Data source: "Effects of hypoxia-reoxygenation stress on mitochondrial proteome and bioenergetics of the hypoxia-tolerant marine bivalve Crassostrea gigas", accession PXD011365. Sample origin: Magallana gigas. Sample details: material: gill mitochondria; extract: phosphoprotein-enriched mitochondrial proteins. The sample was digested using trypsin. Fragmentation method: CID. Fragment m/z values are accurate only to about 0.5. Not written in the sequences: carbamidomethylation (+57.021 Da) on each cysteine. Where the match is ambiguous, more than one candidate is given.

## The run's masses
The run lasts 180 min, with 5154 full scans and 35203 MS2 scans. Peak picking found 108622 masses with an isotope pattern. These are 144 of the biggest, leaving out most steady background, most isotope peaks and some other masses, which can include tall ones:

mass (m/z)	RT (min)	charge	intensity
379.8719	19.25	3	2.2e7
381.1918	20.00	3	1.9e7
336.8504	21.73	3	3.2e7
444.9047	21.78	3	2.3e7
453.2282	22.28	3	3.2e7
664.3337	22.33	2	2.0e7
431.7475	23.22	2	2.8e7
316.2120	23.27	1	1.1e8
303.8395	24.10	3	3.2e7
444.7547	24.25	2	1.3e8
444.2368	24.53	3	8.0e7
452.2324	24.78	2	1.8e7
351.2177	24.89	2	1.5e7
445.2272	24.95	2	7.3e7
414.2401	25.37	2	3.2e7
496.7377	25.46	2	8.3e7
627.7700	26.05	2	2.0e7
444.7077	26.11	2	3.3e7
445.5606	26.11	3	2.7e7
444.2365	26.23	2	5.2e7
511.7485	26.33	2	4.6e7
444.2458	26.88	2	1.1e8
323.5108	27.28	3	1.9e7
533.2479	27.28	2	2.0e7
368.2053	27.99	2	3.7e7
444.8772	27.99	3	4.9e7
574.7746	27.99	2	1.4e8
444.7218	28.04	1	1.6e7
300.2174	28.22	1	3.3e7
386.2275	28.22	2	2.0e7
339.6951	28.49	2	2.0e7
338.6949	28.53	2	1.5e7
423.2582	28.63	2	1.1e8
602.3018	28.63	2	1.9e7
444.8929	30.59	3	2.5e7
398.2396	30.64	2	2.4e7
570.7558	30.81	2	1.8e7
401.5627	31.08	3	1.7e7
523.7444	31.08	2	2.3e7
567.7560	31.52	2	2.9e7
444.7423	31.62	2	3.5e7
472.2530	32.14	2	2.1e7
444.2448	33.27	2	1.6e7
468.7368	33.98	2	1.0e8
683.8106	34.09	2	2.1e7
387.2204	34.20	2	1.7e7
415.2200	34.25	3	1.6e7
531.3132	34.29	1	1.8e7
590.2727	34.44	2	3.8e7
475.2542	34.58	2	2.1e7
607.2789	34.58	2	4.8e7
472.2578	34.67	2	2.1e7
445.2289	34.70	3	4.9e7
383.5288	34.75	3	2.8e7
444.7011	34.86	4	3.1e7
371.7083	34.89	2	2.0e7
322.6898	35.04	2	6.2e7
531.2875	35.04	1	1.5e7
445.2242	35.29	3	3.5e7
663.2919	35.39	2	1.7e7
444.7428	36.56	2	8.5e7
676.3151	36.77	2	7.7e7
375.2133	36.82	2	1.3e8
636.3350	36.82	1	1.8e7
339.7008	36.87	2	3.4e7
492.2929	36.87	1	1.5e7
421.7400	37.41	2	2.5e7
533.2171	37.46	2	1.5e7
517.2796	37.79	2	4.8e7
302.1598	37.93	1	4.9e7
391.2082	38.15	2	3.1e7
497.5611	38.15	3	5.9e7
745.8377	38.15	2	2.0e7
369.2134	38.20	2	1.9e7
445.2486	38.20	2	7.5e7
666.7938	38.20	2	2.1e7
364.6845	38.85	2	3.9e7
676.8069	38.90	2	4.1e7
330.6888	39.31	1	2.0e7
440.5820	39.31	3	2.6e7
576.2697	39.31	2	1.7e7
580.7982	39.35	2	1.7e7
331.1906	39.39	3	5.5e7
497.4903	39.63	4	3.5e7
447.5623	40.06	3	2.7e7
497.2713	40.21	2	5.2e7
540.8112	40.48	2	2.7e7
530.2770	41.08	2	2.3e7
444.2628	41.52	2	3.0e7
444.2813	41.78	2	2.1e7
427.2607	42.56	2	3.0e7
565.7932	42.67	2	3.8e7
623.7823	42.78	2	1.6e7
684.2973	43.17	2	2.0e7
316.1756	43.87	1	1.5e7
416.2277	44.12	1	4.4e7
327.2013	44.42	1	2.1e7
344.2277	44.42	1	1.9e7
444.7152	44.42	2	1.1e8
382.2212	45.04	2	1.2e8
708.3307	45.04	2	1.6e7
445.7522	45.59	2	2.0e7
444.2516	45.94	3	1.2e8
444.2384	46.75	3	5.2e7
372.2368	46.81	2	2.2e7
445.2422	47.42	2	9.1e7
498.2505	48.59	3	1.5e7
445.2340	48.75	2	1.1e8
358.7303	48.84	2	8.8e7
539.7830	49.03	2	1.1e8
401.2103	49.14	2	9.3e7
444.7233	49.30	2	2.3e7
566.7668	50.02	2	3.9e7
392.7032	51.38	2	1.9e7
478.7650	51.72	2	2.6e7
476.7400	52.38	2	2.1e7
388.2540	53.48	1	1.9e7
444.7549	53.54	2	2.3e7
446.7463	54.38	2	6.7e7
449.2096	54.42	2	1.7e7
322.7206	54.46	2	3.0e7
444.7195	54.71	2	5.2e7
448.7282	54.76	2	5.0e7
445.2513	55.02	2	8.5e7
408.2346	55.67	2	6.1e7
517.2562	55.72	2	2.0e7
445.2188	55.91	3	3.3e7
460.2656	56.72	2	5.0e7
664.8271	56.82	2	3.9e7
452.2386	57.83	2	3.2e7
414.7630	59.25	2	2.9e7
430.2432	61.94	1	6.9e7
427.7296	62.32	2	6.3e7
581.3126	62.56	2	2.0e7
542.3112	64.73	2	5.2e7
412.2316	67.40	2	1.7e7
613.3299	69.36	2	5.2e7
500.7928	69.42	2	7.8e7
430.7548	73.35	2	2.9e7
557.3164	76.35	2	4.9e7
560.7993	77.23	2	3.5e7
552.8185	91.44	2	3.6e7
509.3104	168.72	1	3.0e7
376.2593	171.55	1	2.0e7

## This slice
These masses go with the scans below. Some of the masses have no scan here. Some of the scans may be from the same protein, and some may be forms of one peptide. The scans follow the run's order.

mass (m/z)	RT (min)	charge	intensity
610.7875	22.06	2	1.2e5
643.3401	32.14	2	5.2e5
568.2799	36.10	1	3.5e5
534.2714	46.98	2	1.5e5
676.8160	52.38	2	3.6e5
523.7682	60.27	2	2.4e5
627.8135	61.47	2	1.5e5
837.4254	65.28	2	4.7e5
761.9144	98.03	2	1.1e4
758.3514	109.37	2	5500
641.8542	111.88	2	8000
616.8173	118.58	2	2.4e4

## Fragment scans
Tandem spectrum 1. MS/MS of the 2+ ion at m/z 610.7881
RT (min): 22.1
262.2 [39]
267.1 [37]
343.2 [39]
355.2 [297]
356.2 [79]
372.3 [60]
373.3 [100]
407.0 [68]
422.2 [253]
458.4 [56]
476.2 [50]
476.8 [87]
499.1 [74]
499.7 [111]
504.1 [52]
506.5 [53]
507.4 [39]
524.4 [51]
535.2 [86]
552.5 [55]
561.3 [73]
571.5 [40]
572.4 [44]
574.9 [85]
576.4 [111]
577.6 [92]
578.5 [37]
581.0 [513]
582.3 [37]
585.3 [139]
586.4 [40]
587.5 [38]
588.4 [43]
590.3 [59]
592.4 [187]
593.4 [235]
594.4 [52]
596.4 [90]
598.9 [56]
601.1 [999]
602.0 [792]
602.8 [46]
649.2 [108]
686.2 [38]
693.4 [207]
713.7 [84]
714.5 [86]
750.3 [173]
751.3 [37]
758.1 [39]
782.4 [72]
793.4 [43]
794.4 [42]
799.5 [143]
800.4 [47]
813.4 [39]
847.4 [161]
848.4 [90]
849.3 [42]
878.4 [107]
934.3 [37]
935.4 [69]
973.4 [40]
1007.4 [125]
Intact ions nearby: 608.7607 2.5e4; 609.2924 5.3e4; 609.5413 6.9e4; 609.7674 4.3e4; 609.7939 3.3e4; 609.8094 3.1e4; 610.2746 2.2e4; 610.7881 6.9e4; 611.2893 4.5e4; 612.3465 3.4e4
Best candidate: VNEQTNICSR, high
Source protein: Integrin beta (A0A8W8MG02, Magallana gigas)
Fragment ions: 262.2: y2; 343.2: b3; 422.2: y3; 535.2: y4; 572.4: b5; 649.2: y5; 686.2: b6; 750.3: y6; 751.3: y6 isotope; 782.4: b7-NH3; 799.5: b7; 800.4: b7 isotope; 878.4: y7; 1007.4: y8

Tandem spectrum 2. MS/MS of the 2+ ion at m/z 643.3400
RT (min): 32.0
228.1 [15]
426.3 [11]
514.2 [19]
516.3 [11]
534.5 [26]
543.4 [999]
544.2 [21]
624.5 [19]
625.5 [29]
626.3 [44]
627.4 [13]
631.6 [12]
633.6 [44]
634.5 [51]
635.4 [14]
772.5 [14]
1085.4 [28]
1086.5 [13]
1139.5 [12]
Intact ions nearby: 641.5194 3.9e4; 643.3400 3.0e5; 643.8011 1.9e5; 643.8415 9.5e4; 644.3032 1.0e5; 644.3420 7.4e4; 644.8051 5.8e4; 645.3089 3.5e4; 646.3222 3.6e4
Best candidate: SLPSEQQQQLK, fairly high
Source protein: ENTH domain-containing protein (A0A8W8LTC0, Magallana gigas)
Fragment ions: 514.2: b5; 516.3: y4; 534.5: y9-H2O++; 543.4: y9++; 625.5: b6-NH3; 626.3: y5-H2O; 634.5: precursor-H2O++; 1085.4: y9; 1086.5: y9 isotope; 1139.5: b10

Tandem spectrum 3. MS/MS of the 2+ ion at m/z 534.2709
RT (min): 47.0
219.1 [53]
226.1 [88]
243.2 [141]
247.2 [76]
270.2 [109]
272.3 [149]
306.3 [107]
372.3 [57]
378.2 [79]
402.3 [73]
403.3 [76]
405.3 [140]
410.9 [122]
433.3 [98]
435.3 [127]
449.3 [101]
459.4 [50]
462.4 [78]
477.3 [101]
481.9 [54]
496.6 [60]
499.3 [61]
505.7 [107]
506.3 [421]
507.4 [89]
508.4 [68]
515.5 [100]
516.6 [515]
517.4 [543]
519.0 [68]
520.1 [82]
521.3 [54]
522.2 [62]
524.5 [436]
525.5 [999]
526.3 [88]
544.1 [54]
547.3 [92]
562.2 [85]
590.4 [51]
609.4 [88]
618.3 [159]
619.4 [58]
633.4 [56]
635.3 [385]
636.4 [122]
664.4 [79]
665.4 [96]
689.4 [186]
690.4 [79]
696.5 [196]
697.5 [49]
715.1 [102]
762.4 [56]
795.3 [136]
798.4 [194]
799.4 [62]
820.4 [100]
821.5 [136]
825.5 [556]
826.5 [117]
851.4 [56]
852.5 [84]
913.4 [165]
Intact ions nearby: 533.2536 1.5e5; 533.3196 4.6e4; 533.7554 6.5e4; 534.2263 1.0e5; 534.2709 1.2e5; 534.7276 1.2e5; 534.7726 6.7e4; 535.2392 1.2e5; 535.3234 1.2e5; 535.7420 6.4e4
Best candidate: NQESFTLTK, fairly high
Source protein: Uncharacterized protein (A0A8W8I9V7, Magallana gigas)
Fragment ions: 226.1: b2-NH3; 243.2: b2; 372.3: b3; 459.4: b4; 462.4: y4; 477.3: y8++; 525.5: precursor-H2O++; 609.4: y5; 689.4: b6-H2O; 696.5: y6; 697.5: y6 isotope; 820.4: b7; 825.5: y7; 826.5: y7 isotope

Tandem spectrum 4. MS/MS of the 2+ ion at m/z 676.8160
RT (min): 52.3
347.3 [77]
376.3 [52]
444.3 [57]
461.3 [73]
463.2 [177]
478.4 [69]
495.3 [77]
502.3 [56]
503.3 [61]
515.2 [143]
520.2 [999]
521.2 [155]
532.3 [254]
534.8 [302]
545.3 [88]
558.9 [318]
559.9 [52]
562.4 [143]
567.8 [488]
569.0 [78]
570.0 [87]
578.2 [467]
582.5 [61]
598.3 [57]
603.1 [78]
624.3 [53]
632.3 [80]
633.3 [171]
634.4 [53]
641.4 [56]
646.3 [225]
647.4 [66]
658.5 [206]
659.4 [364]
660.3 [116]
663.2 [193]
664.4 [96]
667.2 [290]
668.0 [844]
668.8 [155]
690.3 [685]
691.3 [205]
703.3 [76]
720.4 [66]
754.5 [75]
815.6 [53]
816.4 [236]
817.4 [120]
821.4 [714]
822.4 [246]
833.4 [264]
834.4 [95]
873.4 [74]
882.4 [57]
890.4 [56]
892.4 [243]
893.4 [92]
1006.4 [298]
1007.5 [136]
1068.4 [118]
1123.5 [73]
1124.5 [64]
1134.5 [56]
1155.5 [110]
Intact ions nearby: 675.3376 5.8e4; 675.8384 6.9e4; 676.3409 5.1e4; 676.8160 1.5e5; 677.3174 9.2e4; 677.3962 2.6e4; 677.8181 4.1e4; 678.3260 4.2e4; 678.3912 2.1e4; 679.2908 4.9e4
Best candidate: FAQNAMGIGSNDK, high
Source protein: ENTH domain-containing protein (A0A8W8LTC0, Magallana gigas)
Fragment ions: 347.3: b3; 376.3: y3; 444.3: b4-NH3; 461.3: b4; 463.2: y4; 502.3: y5-H2O; 515.2: b5-NH3; 520.2: y5; 521.2: y5 isotope; 532.3: b5; 558.9: y11-H2O++; 567.8: y11++; 633.3: y6; 634.4: y6 isotope; 646.3: b6-NH3; 647.4: b6-NH3 isotope; 663.2: b6; 664.4: b6 isotope; 668.0: precursor-H2O++; 690.3: y7; 691.3: y7 isotope; 703.3: b7-NH3; 720.4: b7; 816.4: b8-NH3; 817.4: b8-NH3 isotope; 821.4: y8; 822.4: y8 isotope; 833.4: b8; 834.4: b8 isotope; 873.4: b9-NH3; 890.4: b9; 892.4: y9; 893.4: y9 isotope; 1006.4: y10; 1007.5: y10 isotope; 1134.5: y11

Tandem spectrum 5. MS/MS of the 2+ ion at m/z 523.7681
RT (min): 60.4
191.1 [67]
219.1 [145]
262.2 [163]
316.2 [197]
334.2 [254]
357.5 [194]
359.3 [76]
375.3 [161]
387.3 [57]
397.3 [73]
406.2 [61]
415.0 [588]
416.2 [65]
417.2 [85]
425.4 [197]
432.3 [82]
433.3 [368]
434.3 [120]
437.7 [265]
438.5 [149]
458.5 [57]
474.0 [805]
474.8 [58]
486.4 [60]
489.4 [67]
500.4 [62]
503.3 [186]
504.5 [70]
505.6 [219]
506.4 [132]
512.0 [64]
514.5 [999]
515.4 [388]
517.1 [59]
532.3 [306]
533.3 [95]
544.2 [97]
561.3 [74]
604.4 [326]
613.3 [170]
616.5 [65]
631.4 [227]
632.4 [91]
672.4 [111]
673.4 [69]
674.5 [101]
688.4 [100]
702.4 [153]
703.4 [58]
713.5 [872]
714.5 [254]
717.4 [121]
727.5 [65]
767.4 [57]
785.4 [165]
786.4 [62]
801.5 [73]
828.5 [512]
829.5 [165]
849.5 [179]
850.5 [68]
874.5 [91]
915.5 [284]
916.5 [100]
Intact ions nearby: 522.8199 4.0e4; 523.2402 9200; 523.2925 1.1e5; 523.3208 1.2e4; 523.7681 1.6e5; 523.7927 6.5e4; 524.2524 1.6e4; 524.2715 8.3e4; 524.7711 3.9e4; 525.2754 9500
Best candidate: MSDPIQISR, high
Source protein: protein-glutamine gamma-glutamyltransferase (CGI_10009854, K1QKI2, Magallana gigas)
Fragment ions: 191.1: a2; 219.1: b2; 262.2: y2; 316.2: b3-H2O; 334.2: b3; 357.5: y6++; 375.3: y3; 415.0: y7++; 458.5: y8++; 503.3: y4; 504.5: y4 isotope; 514.5: precursor-H2O++; 544.2: b5; 616.5: y5; 672.4: b6; 713.5: y6; 714.5: y6 isotope; 767.4: b7-H2O; 785.4: b7; 786.4: b7 isotope; 828.5: y7; 829.5: y7 isotope; 915.5: y8; 916.5: y8 isotope

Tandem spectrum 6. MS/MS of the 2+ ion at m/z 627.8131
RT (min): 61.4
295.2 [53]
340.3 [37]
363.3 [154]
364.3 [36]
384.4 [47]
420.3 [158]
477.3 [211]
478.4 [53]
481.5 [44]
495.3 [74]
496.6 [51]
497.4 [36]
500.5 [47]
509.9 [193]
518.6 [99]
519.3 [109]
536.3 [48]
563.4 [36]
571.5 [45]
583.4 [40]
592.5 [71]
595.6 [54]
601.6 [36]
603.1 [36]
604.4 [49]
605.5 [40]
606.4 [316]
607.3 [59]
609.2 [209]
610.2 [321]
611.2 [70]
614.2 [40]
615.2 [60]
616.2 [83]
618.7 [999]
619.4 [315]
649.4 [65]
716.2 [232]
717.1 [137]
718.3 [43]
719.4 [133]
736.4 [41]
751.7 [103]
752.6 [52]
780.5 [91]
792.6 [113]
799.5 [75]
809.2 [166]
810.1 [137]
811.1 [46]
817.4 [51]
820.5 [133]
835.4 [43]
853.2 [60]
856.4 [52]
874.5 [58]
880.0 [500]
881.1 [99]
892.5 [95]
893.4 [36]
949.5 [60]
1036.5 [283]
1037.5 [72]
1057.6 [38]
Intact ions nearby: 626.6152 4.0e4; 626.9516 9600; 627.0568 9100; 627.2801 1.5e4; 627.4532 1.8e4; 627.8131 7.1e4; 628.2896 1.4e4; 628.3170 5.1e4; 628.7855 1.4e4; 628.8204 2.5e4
Best candidate: AFSETLSVGSEK, high
Source protein: protein-glutamine gamma-glutamyltransferase (CGI_10009854, K1QKI2, Magallana gigas)
Fragment ions: 363.3: y3; 364.3: y3 isotope; 420.3: y4; 509.9: y10-H2O++; 519.3: y5; 536.3: b5; 606.4: y6; 607.3: y6 isotope; 618.7: precursor-H2O++; 649.4: b6; 719.4: y7; 736.4: b7; 817.4: b8-H2O; 820.5: y8; 835.4: b8; 874.5: b9-H2O; 892.5: b9; 893.4: b9 isotope; 949.5: y9; 1036.5: y10; 1037.5: y10 isotope

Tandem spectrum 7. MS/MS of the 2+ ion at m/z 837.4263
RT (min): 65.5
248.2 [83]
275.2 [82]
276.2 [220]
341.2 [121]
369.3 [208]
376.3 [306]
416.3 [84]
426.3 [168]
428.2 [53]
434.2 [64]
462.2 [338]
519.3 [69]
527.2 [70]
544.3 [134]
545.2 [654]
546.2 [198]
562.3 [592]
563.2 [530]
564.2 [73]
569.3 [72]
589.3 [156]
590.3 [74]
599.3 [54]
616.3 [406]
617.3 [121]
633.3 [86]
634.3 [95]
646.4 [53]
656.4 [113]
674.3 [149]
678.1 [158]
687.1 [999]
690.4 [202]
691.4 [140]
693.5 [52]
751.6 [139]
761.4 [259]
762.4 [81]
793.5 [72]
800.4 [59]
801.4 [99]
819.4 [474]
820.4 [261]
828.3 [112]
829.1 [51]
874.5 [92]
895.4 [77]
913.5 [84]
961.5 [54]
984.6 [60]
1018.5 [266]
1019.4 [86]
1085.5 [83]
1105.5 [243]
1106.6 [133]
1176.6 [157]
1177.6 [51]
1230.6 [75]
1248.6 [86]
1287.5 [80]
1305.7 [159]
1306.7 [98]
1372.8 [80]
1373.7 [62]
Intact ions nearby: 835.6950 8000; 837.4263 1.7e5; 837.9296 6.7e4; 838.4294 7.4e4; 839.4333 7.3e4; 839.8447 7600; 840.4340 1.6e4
Best candidate: TAEPVASGSIATYGPPR, high
Source protein: protein-glutamine gamma-glutamyltransferase (CGI_10009854, K1QKI2, Magallana gigas)
Fragment ions: 369.3: y3; 426.3: y4; 544.3: y11-H2O++; 569.3: b6; 589.3: y5; 590.3: y5 isotope; 656.4: b7; 678.1: y14-H2O++; 687.1: y14++; 690.4: y6; 751.6: y15++; 761.4: y7; 762.4: y7 isotope; 800.4: b9; 828.3: precursor-H2O++; 874.5: y8; 895.4: b10-H2O; 913.5: b10; 961.5: y9; 984.6: b11; 1018.5: y10; 1019.4: y10 isotope; 1085.5: b12; 1105.5: y11; 1106.6: y11 isotope; 1176.6: y12; 1177.6: y12 isotope; 1230.6: b13-H2O; 1248.6: b13; 1287.5: b14-H2O; 1305.7: b14; 1306.7: b14 isotope; 1372.8: y14; 1373.7: y14 isotope

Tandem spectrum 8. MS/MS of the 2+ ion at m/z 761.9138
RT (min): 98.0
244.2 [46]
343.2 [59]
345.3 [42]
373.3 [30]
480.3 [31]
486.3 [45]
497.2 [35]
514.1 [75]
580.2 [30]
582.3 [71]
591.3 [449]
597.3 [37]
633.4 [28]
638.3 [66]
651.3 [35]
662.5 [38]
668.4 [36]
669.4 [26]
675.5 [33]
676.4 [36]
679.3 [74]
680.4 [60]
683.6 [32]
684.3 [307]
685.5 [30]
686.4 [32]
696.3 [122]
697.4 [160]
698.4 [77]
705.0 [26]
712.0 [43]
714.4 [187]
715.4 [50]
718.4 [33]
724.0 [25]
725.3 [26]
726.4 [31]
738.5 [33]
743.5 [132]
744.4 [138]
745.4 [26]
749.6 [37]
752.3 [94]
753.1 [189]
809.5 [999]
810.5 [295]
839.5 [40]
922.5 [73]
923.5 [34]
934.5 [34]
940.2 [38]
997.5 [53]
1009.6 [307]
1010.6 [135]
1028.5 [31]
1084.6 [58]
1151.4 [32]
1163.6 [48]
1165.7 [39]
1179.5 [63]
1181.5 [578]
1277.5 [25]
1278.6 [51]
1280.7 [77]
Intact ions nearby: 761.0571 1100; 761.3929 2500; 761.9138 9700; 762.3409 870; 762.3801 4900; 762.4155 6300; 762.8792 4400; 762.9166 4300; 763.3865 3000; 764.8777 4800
Best candidate: NQDGVSLPPELVVR, high
Source protein: protein-glutamine gamma-glutamyltransferase (CGI_10009854, K1QKI2, Magallana gigas)
Fragment ions: 373.3: y3; 497.2: b5-NH3; 514.1: b5; 597.3: y5-H2O; 696.3: b7-H2O; 697.4: b7-NH3; 698.4: b7-NH3 isotope; 705.0: y13++; 714.4: b7; 715.4: b7 isotope; 753.1: precursor-H2O++; 809.5: y7; 810.5: y7 isotope; 922.5: y8; 923.5: y8 isotope; 1009.6: y9; 1010.6: y9 isotope; 1165.7: y11; 1280.7: y12

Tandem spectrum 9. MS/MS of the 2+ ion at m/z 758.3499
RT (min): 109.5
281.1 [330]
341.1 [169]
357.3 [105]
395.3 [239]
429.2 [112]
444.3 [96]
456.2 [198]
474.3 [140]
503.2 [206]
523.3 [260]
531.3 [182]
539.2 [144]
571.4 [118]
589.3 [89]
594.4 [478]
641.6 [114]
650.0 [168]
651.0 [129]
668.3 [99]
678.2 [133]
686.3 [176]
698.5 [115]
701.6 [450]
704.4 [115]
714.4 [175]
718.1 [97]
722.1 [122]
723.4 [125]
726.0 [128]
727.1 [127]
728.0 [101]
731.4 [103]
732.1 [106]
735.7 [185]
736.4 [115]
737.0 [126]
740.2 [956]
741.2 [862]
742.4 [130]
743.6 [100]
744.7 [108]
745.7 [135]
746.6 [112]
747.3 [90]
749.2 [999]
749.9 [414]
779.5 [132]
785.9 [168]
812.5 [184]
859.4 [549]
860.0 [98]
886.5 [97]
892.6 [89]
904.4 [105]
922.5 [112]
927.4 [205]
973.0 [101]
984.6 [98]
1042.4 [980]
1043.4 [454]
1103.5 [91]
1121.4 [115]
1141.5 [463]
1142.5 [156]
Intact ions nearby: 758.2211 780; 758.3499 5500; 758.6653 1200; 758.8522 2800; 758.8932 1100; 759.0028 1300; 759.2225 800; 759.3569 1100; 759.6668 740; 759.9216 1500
Best candidate: TDGTVDDAFAQFTK, high
Source protein: Uncharacterized protein (A0A8W8I9V7, Magallana gigas)
Fragment ions: 395.3: y3; 456.2: b5-H2O; 474.3: b5; 523.3: y4; 589.3: b6; 594.4: y5; 686.3: b7-H2O; 704.4: b7; 749.2: precursor-H2O++; 812.5: y7; 904.4: b9-H2O; 922.5: b9; 927.4: y8; 1042.4: y9; 1043.4: y9 isotope; 1103.5: b11-H2O; 1121.4: b11; 1141.5: y10; 1142.5: y10 isotope

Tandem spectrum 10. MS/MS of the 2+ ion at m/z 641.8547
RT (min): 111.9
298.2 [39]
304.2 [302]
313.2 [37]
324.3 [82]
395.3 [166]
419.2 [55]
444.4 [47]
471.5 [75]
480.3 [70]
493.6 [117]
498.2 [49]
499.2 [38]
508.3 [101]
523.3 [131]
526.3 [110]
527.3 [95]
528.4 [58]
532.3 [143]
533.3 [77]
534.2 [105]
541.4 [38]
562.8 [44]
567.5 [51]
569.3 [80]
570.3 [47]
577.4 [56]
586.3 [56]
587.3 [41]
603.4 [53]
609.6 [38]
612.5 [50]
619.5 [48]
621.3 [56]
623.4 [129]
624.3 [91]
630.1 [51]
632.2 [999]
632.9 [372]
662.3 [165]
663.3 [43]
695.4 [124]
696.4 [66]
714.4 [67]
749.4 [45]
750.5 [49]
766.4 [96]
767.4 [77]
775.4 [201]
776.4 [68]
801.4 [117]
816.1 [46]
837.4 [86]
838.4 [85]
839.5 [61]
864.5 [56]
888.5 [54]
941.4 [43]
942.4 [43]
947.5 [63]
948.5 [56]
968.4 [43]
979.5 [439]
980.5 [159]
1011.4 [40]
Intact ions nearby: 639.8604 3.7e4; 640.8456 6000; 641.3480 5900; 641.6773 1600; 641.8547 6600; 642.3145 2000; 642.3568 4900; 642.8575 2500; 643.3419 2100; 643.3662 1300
Best candidate: [-17.0265]-QLVALLKDDER, high
Source protein: ENTH domain-containing protein (A0A8W8LTC0, Magallana gigas)
Fragment ions: 304.2: y2; 324.3: b3; 395.3: b4; 419.2: y3; 508.3: b5; 534.2: y4; 586.3: y10++; 603.4: b6-H2O; 662.3: y5; 663.3: y5 isotope; 775.4: y6; 776.4: y6 isotope; 864.5: b8; 888.5: y7; 979.5: b9; 980.5: b9 isotope

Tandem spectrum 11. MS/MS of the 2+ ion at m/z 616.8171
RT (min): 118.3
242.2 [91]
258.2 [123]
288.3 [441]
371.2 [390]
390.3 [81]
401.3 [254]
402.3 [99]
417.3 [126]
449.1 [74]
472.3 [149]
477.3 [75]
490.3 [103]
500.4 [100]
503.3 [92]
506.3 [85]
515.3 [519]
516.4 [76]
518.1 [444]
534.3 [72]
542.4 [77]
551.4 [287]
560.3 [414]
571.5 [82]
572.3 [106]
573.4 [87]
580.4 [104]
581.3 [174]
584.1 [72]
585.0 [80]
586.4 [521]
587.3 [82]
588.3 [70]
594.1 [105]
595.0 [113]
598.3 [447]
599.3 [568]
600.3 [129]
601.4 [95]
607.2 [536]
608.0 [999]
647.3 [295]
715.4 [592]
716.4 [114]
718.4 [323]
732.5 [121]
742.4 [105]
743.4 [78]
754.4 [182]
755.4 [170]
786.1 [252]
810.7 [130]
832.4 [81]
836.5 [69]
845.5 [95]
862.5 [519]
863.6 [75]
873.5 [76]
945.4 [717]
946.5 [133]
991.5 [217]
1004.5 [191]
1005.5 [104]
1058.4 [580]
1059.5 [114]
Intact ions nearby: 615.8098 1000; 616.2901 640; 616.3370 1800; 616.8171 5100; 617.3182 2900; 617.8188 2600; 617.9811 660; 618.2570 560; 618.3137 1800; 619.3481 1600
Best candidate: [+42.0106]-AQEFEANILR, high
Source protein: Uncharacterized protein (A0A8W8I9V7, Magallana gigas)
Fragment ions: 242.2: b2; 288.3: y2; 371.2: b3; 401.3: y3; 490.3: a4; 515.3: y4; 516.4: y4 isotope; 518.1: b4; 560.3: y9++; 586.4: y5; 587.3: y5 isotope; 608.0: precursor-H2O++; 647.3: b5; 715.4: y6; 716.4: y6 isotope; 718.4: b6; 832.4: b7; 862.5: y7; 863.6: y7 isotope; 945.4: b8; 946.5: b8 isotope; 991.5: y8; 1058.4: b9; 1059.5: b9 isotope

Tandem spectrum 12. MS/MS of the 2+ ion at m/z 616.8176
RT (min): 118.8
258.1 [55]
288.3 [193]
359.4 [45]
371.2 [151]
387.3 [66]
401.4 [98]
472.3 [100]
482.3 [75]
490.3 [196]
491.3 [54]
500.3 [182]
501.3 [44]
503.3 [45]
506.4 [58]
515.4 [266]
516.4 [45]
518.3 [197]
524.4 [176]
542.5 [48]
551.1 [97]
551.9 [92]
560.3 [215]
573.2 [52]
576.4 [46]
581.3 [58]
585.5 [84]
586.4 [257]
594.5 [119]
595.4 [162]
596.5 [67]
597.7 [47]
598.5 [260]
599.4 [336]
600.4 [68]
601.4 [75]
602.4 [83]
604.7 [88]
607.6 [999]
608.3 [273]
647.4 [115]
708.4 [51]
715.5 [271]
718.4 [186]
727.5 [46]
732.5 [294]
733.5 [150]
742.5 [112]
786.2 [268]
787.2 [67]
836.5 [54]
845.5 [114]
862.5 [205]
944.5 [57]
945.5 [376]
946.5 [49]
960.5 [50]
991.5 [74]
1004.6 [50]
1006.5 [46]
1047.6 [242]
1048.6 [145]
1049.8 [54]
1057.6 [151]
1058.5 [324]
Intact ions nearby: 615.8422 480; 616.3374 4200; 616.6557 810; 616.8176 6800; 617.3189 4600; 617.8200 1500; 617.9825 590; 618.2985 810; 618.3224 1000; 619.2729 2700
The same precursor as scan 11. Recurring here: that scan's y2, y3, y4, y5, y6, y7, y8 and y9++.
Best candidate: [+42.0106]-AQEFEANILR, high
Source protein: Uncharacterized protein (A0A8W8I9V7, Magallana gigas)
Fragment ions: 288.3: y2; 371.2: b3; 401.4: y3; 490.3: a4; 500.3: b4-H2O; 515.4: y4; 516.4: y4 isotope; 518.3: b4; 560.3: y9++; 586.4: y5; 607.6: precursor-H2O++; 647.4: b5; 715.5: y6; 718.4: b6; 845.5: y7-NH3; 862.5: y7; 945.5: b8; 946.5: b8 isotope; 991.5: y8; 1058.5: b9

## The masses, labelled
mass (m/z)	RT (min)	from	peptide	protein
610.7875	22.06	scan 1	VNEQTNICSR	Integrin beta (A0A8W8MG02)
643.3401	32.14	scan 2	SLPSEQQQQLK	ENTH domain-containing protein (A0A8W8LTC0)
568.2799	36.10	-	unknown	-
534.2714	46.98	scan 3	NQESFTLTK	Uncharacterized protein (A0A8W8I9V7)
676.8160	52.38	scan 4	FAQNAMGIGSNDK	ENTH domain-containing protein (A0A8W8LTC0)
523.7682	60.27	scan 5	MSDPIQISR	protein-glutamine gamma-glutamyltransferase (K1QKI2)
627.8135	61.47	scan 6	AFSETLSVGSEK	protein-glutamine gamma-glutamyltransferase (K1QKI2)
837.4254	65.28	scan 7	TAEPVASGSIATYGPPR	protein-glutamine gamma-glutamyltransferase (K1QKI2)
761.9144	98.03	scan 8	NQDGVSLPPELVVR	protein-glutamine gamma-glutamyltransferase (K1QKI2)
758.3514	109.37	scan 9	TDGTVDDAFAQFTK	Uncharacterized protein (A0A8W8I9V7)
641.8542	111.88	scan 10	[-17.0265]-QLVALLKDDER	ENTH domain-containing protein (A0A8W8LTC0)
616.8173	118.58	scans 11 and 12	[+42.0106]-AQEFEANILR	Uncharacterized protein (A0A8W8I9V7)

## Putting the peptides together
- Scans 2, 4 and 10: 3 peptides of ENTH domain-containing protein (A0A8W8LTC0, Magallana gigas). These scans cover residues 129-139, 154-166 and 466-476 of its 573 residues.
- Scans 3, 9, 11 and 12: 3 peptides of Uncharacterized protein (A0A8W8I9V7, Magallana gigas). These scans cover residues 2-11, 148-161 and 469-477 of its 518 residues.
- Scans 5, 6, 7 and 8: 4 peptides of protein-glutamine gamma-glutamyltransferase (CGI_10009854, K1QKI2, Magallana gigas). These scans cover residues 918-934, 1002-1015, 1193-1201 and 1419-1430 of its 1685 residues.